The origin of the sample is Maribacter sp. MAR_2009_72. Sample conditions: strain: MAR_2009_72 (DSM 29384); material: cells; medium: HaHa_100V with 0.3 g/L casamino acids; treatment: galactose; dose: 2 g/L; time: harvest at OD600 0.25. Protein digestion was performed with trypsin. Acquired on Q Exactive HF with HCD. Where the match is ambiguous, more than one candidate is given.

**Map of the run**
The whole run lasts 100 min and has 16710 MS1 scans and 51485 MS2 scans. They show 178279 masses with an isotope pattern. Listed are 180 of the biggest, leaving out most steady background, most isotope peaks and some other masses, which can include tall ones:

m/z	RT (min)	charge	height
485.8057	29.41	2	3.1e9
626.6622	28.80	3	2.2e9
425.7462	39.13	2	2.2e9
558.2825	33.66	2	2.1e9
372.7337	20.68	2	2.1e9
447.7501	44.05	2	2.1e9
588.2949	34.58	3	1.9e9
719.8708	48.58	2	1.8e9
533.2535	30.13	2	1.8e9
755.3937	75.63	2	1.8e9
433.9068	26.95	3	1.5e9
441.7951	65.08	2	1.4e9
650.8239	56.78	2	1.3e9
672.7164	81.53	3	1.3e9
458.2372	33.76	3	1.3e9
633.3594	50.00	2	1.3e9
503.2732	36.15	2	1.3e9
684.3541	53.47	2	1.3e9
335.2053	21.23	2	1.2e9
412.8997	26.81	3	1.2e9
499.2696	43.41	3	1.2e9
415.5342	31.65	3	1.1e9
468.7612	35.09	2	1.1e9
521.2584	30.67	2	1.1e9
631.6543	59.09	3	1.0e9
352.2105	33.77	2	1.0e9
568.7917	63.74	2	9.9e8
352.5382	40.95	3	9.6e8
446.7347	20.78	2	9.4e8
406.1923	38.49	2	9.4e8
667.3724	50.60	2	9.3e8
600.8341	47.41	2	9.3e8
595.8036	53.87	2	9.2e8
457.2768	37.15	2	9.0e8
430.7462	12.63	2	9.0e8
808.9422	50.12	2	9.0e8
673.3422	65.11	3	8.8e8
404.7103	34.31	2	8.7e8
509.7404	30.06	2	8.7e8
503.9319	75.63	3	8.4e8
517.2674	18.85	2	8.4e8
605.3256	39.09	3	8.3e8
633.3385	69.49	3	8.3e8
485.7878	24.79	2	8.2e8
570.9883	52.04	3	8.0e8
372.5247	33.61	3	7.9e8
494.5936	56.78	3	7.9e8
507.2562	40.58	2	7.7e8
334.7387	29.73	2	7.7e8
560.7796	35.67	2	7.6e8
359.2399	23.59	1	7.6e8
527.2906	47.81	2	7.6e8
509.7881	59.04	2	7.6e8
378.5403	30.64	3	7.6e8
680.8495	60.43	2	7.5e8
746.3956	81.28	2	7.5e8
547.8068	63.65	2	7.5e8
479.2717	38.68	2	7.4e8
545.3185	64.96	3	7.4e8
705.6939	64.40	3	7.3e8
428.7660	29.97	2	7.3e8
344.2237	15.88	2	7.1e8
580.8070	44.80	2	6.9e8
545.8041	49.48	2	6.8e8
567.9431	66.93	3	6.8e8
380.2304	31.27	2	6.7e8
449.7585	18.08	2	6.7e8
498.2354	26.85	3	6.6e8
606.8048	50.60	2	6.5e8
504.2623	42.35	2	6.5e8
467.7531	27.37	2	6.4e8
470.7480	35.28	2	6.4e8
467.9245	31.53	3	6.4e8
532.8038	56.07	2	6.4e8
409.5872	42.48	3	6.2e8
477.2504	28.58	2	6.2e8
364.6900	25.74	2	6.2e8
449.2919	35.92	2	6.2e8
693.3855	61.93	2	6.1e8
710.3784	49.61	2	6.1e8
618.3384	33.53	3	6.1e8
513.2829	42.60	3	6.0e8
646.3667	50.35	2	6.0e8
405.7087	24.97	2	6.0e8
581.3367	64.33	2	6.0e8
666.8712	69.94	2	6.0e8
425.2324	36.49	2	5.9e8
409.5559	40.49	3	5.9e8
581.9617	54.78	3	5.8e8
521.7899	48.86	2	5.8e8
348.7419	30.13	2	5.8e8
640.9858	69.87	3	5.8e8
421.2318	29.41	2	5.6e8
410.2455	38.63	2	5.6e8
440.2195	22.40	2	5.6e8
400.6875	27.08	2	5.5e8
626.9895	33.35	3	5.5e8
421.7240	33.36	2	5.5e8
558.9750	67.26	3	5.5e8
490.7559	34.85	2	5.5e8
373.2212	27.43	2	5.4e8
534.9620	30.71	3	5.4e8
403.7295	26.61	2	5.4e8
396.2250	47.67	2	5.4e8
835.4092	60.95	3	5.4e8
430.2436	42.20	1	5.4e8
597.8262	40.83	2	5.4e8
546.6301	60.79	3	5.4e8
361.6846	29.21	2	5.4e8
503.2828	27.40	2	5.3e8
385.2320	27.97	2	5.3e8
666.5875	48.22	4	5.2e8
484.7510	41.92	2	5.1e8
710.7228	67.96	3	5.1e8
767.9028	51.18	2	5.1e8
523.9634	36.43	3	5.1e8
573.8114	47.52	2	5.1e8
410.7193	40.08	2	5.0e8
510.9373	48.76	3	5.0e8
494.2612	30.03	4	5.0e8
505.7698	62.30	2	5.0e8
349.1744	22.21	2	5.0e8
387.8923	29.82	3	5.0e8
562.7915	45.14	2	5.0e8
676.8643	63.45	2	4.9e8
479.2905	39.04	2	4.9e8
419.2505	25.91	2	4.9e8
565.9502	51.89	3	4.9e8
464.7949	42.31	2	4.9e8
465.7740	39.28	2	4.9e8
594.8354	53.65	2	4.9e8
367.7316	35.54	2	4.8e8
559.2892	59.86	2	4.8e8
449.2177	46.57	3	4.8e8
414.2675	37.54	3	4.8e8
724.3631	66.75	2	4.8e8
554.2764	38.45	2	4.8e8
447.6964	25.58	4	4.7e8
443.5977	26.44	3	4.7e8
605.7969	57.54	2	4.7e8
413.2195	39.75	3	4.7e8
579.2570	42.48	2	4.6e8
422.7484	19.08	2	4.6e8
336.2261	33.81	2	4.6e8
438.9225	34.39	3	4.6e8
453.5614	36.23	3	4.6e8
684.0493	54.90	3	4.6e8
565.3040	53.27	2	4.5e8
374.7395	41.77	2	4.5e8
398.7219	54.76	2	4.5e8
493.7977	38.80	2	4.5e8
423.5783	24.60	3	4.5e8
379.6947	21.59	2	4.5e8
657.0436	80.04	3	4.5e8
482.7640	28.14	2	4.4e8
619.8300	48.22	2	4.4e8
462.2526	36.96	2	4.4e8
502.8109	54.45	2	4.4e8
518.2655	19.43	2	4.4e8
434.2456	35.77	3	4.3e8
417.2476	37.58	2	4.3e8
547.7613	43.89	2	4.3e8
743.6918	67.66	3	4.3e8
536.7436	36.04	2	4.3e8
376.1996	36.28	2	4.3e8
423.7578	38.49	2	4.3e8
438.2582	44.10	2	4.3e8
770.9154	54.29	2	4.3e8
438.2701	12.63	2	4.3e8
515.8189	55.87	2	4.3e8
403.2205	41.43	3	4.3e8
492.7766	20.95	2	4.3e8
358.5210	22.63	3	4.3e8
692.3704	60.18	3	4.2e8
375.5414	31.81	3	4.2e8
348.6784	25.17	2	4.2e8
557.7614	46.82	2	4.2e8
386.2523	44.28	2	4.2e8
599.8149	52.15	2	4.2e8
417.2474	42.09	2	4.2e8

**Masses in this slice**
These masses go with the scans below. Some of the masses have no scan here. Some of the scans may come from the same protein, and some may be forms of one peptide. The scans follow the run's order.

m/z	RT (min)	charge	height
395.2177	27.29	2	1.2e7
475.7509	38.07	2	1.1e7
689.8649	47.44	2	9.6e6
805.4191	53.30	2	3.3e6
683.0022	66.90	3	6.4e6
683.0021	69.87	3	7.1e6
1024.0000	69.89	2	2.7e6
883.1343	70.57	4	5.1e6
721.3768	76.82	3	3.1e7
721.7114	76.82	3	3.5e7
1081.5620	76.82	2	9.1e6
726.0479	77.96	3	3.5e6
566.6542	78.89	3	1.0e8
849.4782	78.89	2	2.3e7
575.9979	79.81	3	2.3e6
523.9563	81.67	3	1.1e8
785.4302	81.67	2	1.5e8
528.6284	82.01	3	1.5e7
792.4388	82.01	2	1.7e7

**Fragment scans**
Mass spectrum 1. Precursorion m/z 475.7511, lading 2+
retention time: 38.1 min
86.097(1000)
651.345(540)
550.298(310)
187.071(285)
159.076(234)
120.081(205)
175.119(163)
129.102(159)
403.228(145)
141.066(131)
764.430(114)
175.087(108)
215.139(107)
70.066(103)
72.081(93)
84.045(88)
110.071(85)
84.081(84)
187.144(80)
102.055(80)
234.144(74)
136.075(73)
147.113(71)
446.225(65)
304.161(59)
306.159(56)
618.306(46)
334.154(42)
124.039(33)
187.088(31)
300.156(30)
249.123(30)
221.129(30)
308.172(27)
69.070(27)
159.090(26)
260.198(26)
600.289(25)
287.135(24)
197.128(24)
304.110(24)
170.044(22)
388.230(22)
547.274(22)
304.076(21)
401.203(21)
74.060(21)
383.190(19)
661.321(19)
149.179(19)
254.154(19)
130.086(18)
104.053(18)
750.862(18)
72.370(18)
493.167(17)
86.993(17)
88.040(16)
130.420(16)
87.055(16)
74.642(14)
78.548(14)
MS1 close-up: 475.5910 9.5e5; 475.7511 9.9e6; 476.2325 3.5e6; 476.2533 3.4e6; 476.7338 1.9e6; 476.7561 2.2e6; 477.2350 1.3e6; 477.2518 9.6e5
Peptide candidates:
* GEITFVER, 0.99
Ions assigned: y1 at 175.119, y2 at 304.161, y3 at 403.228, y4 at 550.298, y5 at 651.345, y6 at 764.430, b2 at 187.071, b3 at 300.156, b4 at 401.203, y2-NH3 at 287.135, b4-H2O at 383.190, a2 at 159.076, int IT-CO at 187.144, int IT-H2O at 197.128, int IT at 215.139, int TF-CO at 221.129, int TF at 249.123, imm V at 72.081, imm T at 74.060, imm E-H2O at 84.045, imm L/I at 86.097, imm E at 102.055, imm F at 120.081

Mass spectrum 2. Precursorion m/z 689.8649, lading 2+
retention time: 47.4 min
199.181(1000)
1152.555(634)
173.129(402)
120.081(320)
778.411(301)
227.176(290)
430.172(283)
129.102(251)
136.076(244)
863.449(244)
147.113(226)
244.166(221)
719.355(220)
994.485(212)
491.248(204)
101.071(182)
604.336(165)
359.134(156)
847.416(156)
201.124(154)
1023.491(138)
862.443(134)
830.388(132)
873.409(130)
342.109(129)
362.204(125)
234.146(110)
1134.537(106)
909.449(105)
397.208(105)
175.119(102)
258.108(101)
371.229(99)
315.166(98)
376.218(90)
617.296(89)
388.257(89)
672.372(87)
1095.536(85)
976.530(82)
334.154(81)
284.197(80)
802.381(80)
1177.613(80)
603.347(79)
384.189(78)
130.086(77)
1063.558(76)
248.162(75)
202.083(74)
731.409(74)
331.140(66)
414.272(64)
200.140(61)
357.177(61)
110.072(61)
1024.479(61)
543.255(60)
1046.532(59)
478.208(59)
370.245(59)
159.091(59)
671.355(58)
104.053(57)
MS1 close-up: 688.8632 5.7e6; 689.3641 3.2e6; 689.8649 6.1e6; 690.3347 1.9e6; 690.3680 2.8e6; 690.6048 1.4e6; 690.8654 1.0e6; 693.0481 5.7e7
Peptide candidates:
* IIGTFQDIDQTK, 0.99
Ions assigned: y1 at 147.113, y2 at 248.162, y3 at 376.218, y4 at 491.248, y5 at 604.336, y6 at 719.355, y7 at 847.416, y8 at 994.485, y9 at 1095.536, y10 at 1152.555, b2 at 227.176, b3 at 284.197, y1-H2O at 129.102, y1-NH3 at 130.086, y7-NH3 at 830.388, y10-H2O at 1134.537, a2 at 199.181, int QDI at 357.177, imm Q at 101.071, imm F at 120.081
Probably co-isolated: SLNSLMQLQSQK (2+, m/z 688.87): b2 at 201.124, b3 at 315.166, y3 at 362.204, y5 at 603.347, y6 at 731.409, y7 at 862.443

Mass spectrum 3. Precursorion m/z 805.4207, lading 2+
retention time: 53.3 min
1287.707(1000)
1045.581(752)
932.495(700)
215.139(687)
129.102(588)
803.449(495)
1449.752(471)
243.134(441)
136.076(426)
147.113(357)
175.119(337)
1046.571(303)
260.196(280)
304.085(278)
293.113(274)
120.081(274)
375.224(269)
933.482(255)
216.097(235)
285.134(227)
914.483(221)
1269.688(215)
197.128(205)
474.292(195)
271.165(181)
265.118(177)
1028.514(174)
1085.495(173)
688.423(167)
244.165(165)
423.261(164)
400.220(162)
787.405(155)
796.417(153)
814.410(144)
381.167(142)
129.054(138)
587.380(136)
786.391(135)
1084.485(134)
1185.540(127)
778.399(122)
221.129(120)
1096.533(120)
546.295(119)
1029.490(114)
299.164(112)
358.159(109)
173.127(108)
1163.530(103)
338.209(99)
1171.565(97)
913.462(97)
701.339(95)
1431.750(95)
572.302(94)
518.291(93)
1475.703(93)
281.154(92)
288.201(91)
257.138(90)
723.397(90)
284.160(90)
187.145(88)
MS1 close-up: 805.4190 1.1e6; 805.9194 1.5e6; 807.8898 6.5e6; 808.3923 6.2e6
Peptide candidates: not identified

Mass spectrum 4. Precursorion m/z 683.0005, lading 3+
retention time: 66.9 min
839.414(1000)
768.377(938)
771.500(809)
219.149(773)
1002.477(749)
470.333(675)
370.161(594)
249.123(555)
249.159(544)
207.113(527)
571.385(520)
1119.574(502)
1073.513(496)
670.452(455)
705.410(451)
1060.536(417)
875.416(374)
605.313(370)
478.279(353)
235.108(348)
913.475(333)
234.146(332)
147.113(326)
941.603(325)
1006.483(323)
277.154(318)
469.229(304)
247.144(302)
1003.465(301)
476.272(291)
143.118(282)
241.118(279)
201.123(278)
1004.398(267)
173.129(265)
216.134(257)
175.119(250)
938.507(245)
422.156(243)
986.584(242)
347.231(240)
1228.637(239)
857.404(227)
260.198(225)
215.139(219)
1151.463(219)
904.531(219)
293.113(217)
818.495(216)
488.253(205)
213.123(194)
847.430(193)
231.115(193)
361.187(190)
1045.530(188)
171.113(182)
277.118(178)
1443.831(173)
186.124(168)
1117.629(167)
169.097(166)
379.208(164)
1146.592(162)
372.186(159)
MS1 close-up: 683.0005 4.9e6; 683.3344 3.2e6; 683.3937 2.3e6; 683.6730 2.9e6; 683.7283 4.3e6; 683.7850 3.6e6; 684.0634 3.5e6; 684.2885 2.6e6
Peptide candidates:
* LYTQPE(+14.02)EVAYAYEELSK, 0.45
* LYTQPEE(+14.02)VAYAYEELSK, 0.45
The doubt is over which residue is modified.
Ions assigned for the first candidate: y1 at 147.113, y2 at 234.146, y3 at 347.231, y4 at 476.272, y5 at 605.313, y6 at 768.377, y7 at 839.414, y8 at 1002.477, y9 at 1073.513, b2 at 277.154, b7 at 875.416, b9 at 1045.530, y2-H2O at 216.134, b4-H2O at 488.253, b7-H2O at 857.404, a2 at 249.159, int PE(+14.02)E at 370.161, int YEE at 422.156, int PE(+14.02)EV at 469.229

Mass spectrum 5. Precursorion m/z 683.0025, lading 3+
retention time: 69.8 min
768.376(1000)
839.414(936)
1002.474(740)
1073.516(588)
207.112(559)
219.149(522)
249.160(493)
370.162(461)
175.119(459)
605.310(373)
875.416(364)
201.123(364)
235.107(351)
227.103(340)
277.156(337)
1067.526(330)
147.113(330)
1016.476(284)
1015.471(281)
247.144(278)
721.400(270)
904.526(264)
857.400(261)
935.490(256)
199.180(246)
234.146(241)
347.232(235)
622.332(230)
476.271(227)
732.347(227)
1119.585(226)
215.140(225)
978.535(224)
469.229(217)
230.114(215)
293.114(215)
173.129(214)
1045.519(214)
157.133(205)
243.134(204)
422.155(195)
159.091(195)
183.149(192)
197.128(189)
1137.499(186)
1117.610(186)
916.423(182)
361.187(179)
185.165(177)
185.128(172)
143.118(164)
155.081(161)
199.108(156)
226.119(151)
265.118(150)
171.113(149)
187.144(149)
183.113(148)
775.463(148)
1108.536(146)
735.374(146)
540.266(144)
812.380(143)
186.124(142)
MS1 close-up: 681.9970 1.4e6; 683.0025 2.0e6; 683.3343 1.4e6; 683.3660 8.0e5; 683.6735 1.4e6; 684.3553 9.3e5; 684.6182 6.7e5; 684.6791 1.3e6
Peptide candidates:
* LYTQPEE(+14.02)VAYAYEELSK, 0.55
* LYTQPE(+14.02)EVAYAYEELSK, 0.35
* other, 0.10
The doubt is over which residue is modified.
Ions assigned for the first candidate: y1 at 147.113, y2 at 234.146, y3 at 347.232, y4 at 476.271, y5 at 605.310, y6 at 768.376, y7 at 839.414, y8 at 1002.474, y9 at 1073.516, b2 at 277.156, b7 at 875.416, b9 at 1045.519, b7-H2O at 857.400, a2 at 249.160, int PEE(+14.02) at 370.162, int YEE at 422.155, int PEE(+14.02)V at 469.229, int PEE(+14.02)VA at 540.266

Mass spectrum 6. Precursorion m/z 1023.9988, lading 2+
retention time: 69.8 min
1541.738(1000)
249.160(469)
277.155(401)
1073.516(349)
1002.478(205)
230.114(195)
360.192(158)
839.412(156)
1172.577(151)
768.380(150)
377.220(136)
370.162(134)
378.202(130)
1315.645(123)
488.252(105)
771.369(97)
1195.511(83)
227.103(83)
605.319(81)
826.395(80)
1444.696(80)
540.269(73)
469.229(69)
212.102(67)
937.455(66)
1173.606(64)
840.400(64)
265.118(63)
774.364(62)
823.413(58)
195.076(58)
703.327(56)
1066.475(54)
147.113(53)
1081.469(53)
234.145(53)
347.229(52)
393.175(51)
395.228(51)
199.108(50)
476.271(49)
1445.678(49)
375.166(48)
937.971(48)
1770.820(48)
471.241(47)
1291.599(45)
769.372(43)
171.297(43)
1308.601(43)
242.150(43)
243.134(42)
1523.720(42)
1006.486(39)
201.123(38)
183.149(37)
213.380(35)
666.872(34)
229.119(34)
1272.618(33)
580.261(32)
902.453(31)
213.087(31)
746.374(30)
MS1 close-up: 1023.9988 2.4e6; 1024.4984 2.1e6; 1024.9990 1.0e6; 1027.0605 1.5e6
Peptide candidates:
* LYTQPEE(+14.02)VAYAYEELSK, 0.80
* LYTQPE(+14.02)EVAYAYEELSK, 0.10
The doubt is over which residue is modified.
Ions assigned for the first candidate: y1 at 147.113, y2 at 234.145, y3 at 347.229, y4 at 476.271, y5 at 605.319, y6 at 768.380, y7 at 839.412, y8 at 1002.478, y9 at 1073.516, y10 at 1172.577, y11 at 1315.645, y12 at 1444.696, y13 at 1541.738, y13^2 at 771.369, y15 at 1770.820, b2 at 277.155, b3 at 378.202, y13-H2O at 1523.720, y14-H2O^2 at 826.395, b3-H2O at 360.192, b4-H2O at 488.252, a2 at 249.160, int PE-CO at 199.108, int LS at 201.123, int TQ-H2O at 212.102, int PE at 227.103, int TQ at 230.114, int E(+14.02)V at 243.134, int YT at 265.118, int PEE(+14.02) at 370.162, int YTQ-H2O at 375.166, int YTQ at 393.175, int PEE(+14.02)V at 469.229, int PEE(+14.02)VA at 540.269, int PEE(+14.02)VAY at 703.327

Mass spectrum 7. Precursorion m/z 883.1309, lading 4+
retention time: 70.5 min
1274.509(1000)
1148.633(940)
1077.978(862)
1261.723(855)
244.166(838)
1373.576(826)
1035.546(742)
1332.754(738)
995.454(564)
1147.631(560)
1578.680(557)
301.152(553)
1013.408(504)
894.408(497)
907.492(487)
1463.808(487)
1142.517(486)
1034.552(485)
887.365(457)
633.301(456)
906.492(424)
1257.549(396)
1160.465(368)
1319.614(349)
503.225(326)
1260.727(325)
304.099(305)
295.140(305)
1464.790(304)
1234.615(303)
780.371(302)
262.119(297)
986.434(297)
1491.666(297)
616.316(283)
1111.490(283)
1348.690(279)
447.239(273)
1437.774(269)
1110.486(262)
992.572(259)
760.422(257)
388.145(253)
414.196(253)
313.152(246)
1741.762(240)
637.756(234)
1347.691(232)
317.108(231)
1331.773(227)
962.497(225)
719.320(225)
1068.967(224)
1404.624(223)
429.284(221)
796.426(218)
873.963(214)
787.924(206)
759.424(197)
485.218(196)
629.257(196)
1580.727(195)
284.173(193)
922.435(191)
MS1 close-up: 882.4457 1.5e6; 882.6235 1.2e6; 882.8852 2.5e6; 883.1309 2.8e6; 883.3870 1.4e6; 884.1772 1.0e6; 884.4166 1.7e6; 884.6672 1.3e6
Peptide candidates:
* SDNAPFHDEFNVPSQTYSSFDFTNFGEYHK selected as M+2, 0.98
Ions assigned: y2 at 284.173, y3 at 447.239, y5 at 633.301, y6 at 780.371, y7 at 894.408, y8 at 995.454, y9 at 1142.517, y10 at 1257.549, y11 at 1404.624, y12 at 1491.666, y13 at 1578.680, y14 at 1741.762, y18^2 at 1077.978, b3 at 317.108, b4 at 388.145, b9 at 1013.408, b10 at 1160.465, b11 at 1274.509, b11^2 at 637.756, b12 at 1373.576, y18-H2O^2 at 1068.967, int PSQ-H2O at 295.140, int PSQ at 313.152, int PSQT at 414.196

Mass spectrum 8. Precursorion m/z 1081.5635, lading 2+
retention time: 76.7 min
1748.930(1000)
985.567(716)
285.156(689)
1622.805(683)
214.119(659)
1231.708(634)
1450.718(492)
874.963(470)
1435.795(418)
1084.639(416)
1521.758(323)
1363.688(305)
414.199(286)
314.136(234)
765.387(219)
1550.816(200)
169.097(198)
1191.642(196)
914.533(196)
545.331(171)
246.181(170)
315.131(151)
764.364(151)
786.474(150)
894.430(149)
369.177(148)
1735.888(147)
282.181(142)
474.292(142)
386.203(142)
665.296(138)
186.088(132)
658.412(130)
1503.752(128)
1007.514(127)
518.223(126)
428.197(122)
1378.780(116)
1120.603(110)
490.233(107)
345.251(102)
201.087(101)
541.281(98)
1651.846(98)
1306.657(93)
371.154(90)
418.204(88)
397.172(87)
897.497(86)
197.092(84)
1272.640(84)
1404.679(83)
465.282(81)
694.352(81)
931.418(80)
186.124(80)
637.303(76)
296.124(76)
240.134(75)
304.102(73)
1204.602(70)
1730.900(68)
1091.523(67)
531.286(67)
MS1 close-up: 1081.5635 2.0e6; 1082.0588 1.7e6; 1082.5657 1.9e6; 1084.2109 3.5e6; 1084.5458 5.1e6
Peptide candidates:
* VNAEPTDGFFVAQQLAEVVK, 0.99
Ions assigned: y2 at 246.181, y3 at 345.251, y4 at 474.292, y5 at 545.331, y6 at 658.412, y7 at 786.474, y8 at 914.533, y9 at 985.567, y10 at 1084.639, y11 at 1231.708, y12 at 1378.780, y13 at 1435.795, y14 at 1550.816, y16 at 1748.930, y16^2 at 874.963, b2 at 214.119, b3 at 285.156, b4 at 414.199, b9 at 931.418, y8-NH3 at 897.497, y16-H2O at 1730.900, b2-NH3 at 197.092, b4-NH3 at 397.172, a2 at 186.124, a4 at 386.203, int NA at 186.088, int AE at 201.087, int PTD-H2O at 296.124, int PTD at 314.136, int NAE at 315.131, int PTDG at 371.154, int PTDGF at 518.223, int PTDGFF at 665.296
Probably co-isolated: AGMPAITASGDALLEAYINER (2+, m/z 1082.05): y3 at 418.204, b5 at 428.197, y4 at 531.286, b6 at 541.281, y5 at 694.352, y6 at 765.387, y7 at 894.430, y8 at 1007.514, y9 at 1120.603, y10 at 1191.642, y11 at 1306.657, y12 at 1363.688, y13 at 1450.718, y14 at 1521.758, y15 at 1622.805, y16 at 1735.888

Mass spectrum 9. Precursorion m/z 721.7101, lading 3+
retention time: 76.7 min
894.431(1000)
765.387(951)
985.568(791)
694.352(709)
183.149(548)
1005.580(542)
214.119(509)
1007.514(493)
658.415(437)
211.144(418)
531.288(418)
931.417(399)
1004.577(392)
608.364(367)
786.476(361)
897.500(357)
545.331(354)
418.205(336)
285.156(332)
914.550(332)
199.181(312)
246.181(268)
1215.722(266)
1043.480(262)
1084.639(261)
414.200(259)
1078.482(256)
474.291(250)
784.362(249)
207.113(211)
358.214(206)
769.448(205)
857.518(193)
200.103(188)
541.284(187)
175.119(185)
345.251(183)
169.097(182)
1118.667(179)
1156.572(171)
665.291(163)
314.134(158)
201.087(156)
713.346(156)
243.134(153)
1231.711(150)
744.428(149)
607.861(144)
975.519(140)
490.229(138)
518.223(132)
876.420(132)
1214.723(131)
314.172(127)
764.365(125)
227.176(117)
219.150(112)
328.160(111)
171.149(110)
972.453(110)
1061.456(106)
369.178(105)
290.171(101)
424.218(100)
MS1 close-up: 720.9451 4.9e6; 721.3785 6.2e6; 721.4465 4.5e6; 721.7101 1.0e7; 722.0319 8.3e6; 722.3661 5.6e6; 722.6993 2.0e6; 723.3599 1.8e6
Peptide candidates:
* VNAEPTDGFFVAQQLAEVVK selected as M+1, 0.99
Ions assigned: y2 at 246.181, y3 at 345.251, y4 at 474.291, y5 at 545.331, y6 at 658.415, y7 at 786.476, y9 at 985.568, y10 at 1084.639, y11 at 1231.711, b2 at 214.119, b3 at 285.156, b4 at 414.200, b9 at 931.417, b10 at 1078.482, y7-NH3 at 769.448, y8-NH3 at 897.500, b10-NH3 at 1061.456, int PTD at 314.134, int LAE at 314.172, int AQQ at 328.160, int PTDGF at 518.223, int PTDGFF at 665.291

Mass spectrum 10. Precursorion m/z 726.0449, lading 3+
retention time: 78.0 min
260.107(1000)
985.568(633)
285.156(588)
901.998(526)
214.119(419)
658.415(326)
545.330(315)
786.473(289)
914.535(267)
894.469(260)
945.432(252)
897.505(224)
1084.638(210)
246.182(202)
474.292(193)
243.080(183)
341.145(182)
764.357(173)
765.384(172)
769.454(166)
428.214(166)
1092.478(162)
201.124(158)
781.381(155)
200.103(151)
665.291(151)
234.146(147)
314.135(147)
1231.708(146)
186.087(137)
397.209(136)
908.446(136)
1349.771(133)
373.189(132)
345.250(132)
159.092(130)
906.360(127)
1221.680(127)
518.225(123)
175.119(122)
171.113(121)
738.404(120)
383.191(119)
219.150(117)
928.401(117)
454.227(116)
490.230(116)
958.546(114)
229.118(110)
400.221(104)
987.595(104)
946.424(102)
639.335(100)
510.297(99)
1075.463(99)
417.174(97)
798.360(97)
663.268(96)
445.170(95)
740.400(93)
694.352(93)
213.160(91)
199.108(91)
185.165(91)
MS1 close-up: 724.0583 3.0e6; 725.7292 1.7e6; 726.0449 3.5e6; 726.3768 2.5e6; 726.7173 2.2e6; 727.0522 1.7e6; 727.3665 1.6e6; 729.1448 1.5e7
Relative to scan 8, this peptide measures about 14.00 Da heavier. The peaks in common include scan 8's y4, y5, y6, y7, y8, y9, y10 and y11. Moved by the same mass: that scan's b9 to 945.432.
Peptide candidates:
* VNAE(+14.02)PTDGFFVAQQLAEVVK, 0.90
Ions assigned: y2 at 246.182, y3 at 345.250, y4 at 474.292, y5 at 545.330, y6 at 658.415, y7 at 786.473, y8 at 914.535, y9 at 985.568, y10 at 1084.638, y11 at 1231.708, b2 at 214.119, b3 at 285.156, b4 at 428.214, b8 at 798.360, b9 at 945.432, y8-NH3 at 897.505, b9-NH3 at 928.401, a4 at 400.221, int VA at 171.113, int NA at 186.087, int PT at 199.108, int AQ at 200.103, int EV-CO at 201.124, int EV at 229.118, int PTD at 314.135, int PTDGF at 518.225, int PTDGFF at 665.291

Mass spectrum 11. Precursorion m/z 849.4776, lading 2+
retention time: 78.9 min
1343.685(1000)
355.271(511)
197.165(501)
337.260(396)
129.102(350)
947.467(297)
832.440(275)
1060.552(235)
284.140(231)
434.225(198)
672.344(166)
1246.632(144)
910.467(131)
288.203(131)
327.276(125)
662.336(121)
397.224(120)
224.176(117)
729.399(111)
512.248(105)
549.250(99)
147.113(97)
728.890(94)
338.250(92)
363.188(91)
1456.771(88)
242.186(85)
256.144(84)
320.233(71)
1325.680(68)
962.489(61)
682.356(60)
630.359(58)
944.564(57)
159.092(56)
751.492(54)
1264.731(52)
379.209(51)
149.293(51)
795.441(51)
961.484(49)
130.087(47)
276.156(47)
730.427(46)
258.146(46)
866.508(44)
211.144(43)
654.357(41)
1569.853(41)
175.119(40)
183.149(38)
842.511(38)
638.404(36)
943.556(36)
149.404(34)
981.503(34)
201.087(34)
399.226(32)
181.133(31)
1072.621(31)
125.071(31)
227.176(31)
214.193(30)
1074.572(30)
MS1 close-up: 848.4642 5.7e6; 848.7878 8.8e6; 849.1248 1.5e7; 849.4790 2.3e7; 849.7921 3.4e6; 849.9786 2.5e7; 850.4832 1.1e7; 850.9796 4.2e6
Peptide candidates:
* KLLPWIDGLLDASEK, 0.99
Ions assigned: y1 at 147.113, y2 at 276.156, y3 at 363.188, y4 at 434.225, y5 at 549.250, y6 at 662.336, y8 at 832.440, y9 at 947.467, y10 at 1060.552, y11 at 1246.632, y12 at 1343.685, y12^2 at 672.344, y13 at 1456.771, y13^2 at 728.890, y14 at 1569.853, b2 at 242.186, b3 at 355.271, b5 at 638.404, b6 at 751.492, b7 at 866.508, b11 at 1264.731, y1-H2O at 129.102, y1-NH3 at 130.087, y2-H2O at 258.146, y7-H2O^2 at 379.209, y12-H2O at 1325.680, b2-H2O at 224.176, b3-H2O at 337.260, a2 at 214.193, a3 at 327.276, int LP-CO at 183.149, int LP at 211.144, int LL at 227.176, int PW-CO at 256.144, int PW at 284.140, int LPW at 397.224, int IDGL at 399.226, int PWID at 512.248, int PWIDGL at 682.356, imm W at 159.092

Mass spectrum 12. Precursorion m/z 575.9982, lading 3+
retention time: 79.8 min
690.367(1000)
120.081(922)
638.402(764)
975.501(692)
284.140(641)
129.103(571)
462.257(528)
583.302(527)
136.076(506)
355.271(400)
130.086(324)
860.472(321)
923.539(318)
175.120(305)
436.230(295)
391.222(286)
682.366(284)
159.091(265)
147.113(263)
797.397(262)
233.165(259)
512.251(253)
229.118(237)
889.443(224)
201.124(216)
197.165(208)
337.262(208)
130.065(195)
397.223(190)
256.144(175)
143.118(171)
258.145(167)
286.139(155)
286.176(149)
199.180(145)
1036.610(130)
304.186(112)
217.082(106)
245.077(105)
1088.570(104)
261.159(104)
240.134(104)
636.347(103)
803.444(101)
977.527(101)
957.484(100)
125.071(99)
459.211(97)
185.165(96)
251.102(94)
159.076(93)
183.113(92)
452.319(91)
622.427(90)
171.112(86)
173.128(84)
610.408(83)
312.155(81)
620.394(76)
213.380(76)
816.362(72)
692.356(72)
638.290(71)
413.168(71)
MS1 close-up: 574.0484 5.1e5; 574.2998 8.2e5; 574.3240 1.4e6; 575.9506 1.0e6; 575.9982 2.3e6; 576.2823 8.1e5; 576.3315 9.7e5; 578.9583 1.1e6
Peptide candidates: no reliable match

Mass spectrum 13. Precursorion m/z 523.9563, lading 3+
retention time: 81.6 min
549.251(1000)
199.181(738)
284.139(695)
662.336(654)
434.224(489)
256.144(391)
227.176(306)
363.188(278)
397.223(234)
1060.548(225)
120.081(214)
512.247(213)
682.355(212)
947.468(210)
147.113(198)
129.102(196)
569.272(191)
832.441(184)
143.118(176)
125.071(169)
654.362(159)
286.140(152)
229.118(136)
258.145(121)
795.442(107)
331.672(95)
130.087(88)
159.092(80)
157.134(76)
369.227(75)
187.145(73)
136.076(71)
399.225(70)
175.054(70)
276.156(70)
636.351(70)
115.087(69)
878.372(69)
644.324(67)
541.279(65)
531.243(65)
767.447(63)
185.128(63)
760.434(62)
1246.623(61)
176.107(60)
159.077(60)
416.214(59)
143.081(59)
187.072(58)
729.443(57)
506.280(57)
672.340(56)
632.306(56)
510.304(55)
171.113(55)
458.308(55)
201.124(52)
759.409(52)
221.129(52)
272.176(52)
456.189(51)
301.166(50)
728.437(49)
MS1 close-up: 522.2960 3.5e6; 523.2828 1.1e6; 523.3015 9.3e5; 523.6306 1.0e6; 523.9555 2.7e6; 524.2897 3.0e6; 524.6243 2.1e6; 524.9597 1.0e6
Against scan 11, the neutral mass is about 128.09 Da lighter. Recurring here: that scan's y4, y5, y6, y8, y9, y10, y11 and y12^2. Moved by the same mass: that scan's b3 to 227.176 (b2 here), b5 to 510.304 (b4 here).
Peptide candidates:
* LLPWIDGLLDASEK, 0.99
Ions assigned: y1 at 147.113, y2 at 276.156, y3 at 363.188, y4 at 434.224, y5 at 549.251, y6 at 662.336, y6^2 at 331.672, y8 at 832.441, y9 at 947.468, y10 at 1060.548, y11 at 1246.623, y12^2 at 672.340, b2 at 227.176, b4 at 510.304, b7 at 795.442, y1-H2O at 129.102, y1-NH3 at 130.087, y2-H2O at 258.145, y4-H2O at 416.214, y5-H2O at 531.243, y6-H2O at 644.324, a2 at 199.181, a7 at 767.447, int GL-CO at 143.118, int AS at 159.077, int GL at 171.113, int DA at 187.072, int ID-CO at 201.124, int ID at 229.118, int PW-CO at 256.144, int PW at 284.139, int IDG at 286.140, int LPW at 397.223, int IDGL at 399.225, int PWID at 512.247, int PWIDG at 569.272, int PWIDGL at 682.355, imm W at 159.092

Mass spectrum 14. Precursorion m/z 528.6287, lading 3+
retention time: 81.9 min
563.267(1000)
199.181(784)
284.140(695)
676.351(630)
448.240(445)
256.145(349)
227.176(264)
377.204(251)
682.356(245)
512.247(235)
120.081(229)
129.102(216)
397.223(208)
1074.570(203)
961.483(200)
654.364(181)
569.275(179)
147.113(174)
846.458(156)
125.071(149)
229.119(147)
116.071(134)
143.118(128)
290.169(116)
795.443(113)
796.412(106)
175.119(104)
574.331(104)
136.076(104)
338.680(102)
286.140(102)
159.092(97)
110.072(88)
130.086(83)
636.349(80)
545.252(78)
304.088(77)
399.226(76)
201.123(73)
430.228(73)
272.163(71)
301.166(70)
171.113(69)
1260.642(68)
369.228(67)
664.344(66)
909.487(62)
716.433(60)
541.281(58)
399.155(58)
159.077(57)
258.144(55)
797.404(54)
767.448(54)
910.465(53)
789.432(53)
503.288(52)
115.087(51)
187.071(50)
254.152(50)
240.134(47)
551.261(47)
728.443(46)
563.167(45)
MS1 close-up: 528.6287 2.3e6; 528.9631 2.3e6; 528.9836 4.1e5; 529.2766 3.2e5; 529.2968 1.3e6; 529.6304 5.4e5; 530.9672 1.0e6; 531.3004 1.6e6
Against scan 13, the neutral mass is about 14.02 Da heavier. The peaks in common include that scan's b2, b7 and y1. Moved by the same mass: that scan's y2 to 290.169, y3 to 377.204, y4 to 448.240, y5 to 563.267, y6 to 676.351.
Peptide candidates:
* LLPWIDGLLDASE(+14.02)K, 0.90
Ions assigned: y1 at 147.113, y2 at 290.169, y3 at 377.204, y4 at 448.240, y5 at 563.267, y6 at 676.351, y6^2 at 338.680, y7 at 789.432, y8 at 846.458, y9 at 961.483, y10 at 1074.570, y11 at 1260.642, b2 at 227.176, b7 at 795.443, y1-H2O at 129.102, y1-NH3 at 130.086, y2-H2O at 272.163, y4-H2O at 430.228, y5-H2O at 545.252, a2 at 199.181, a7 at 767.448, int GL-CO at 143.118, int AS at 159.077, int GL at 171.113, int DA at 187.071, int ID-CO at 201.123, int ID at 229.119, int PW-CO at 256.145, int PW at 284.140, int IDG at 286.140, int LPW at 397.223, int IDGL at 399.226, int PWID at 512.247, int PWIDG at 569.275, int PWIDGL at 682.356, imm W at 159.092

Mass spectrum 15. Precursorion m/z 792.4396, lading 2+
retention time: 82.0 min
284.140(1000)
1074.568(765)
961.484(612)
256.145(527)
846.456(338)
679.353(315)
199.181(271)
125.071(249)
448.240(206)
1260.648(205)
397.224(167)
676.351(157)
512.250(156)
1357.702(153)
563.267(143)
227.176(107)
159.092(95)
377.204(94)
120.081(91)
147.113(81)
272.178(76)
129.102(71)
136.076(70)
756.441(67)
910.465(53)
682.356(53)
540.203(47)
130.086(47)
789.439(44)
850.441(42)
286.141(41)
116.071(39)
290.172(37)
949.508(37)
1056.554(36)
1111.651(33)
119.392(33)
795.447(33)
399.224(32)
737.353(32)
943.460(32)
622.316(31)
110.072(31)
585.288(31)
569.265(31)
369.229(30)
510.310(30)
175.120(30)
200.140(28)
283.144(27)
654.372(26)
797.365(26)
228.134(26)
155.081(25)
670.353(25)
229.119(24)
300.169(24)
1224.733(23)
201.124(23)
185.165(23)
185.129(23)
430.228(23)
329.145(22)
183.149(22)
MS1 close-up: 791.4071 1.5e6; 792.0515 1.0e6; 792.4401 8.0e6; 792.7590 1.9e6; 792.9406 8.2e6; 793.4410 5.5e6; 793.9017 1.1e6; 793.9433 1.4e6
The same neutral mass as scan 14, at another charge and at about the same time. Recurring here: scan 14's y4, y5, y6, y7, y8, y9, y10 and y11.
Peptide candidates:
* LLPWIDGLLDASE(+14.02)K, 0.90
Ions assigned: y1 at 147.113, y2 at 290.172, y3 at 377.204, y4 at 448.240, y5 at 563.267, y6 at 676.351, y7 at 789.439, y8 at 846.456, y9 at 961.484, y10 at 1074.568, y11 at 1260.648, y12 at 1357.702, y12^2 at 679.353, b2 at 227.176, b4 at 510.310, b7 at 795.447, y1-H2O at 129.102, y1-NH3 at 130.086, y4-H2O at 430.228, y10-H2O at 1056.554, y11-NH3^2 at 622.316, y12-H2O^2 at 670.353, a2 at 199.181, int ID-CO at 201.124, int ID at 229.119, int PW-CO at 256.145, int WI-CO at 272.178, int PW at 284.140, int IDG at 286.141, int WI at 300.169, int LPW at 397.224, int IDGL at 399.224, int PWID at 512.250, int PWIDGL at 682.356, imm W at 159.092

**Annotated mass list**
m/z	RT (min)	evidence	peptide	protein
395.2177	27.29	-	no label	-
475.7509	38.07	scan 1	GEITFVER	a variant or close relative of Fructose-bisphosphate aldolase (A0A1H4JG17)
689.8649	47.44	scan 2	IIGTFQDIDQTK	-
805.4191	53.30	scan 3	no label	-
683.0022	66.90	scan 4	LYTQPE(+14.02)EVAYAYEELSK (site uncertain)	Fructose-bisphosphate aldolase (A0A1H4JG17)
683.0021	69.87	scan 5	LYTQPEE(+14.02)VAYAYEELSK (site uncertain)	Fructose-bisphosphate aldolase (A0A1H4JG17)
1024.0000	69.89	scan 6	LYTQPEE(+14.02)VAYAYEELSK (site uncertain)	Fructose-bisphosphate aldolase (A0A1H4JG17)
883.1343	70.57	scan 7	SDNAPFHDEFNVPSQTYSSFDFTNFGEYHK selected as M+2	-
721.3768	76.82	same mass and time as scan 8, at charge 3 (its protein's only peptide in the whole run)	VNAEPTDGFFVAQQLAEVVK	Electron transfer flavoprotein subunit beta (A0A223VBH4) (rests on one peptide)
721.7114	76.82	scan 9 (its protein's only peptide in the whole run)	VNAEPTDGFFVAQQLAEVVK selected as M+1	Electron transfer flavoprotein subunit beta (A0A223VBH4) (rests on one peptide)
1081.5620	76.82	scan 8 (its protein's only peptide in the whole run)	VNAEPTDGFFVAQQLAEVVK	Electron transfer flavoprotein subunit beta (A0A223VBH4) (rests on one peptide)
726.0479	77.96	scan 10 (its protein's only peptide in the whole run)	VNAE(+14.02)PTDGFFVAQQLAEVVK	Electron transfer flavoprotein subunit beta (A0A223VBH4) (rests on one peptide)
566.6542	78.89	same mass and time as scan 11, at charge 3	KLLPWIDGLLDASEK	Fructose-bisphosphate aldolase (A0A1H4JG17)
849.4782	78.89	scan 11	KLLPWIDGLLDASEK	Fructose-bisphosphate aldolase (A0A1H4JG17)
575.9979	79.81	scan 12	no label	-
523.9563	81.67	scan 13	LLPWIDGLLDASEK	Fructose-bisphosphate aldolase (A0A1H4JG17)
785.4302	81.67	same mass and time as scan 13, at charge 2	LLPWIDGLLDASEK	Fructose-bisphosphate aldolase (A0A1H4JG17)
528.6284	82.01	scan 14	LLPWIDGLLDASE(+14.02)K	Fructose-bisphosphate aldolase (A0A1H4JG17)
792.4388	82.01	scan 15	LLPWIDGLLDASE(+14.02)K	Fructose-bisphosphate aldolase (A0A1H4JG17)

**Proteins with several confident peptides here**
- Scans 1, 4, 5, 6, 11, 13, 14 and 15: 4 peptides of Fructose-bisphosphate aldolase (SAMN05192540_0321, A0A1H4JG17, Maribacter dokdonensis) or of its close relatives.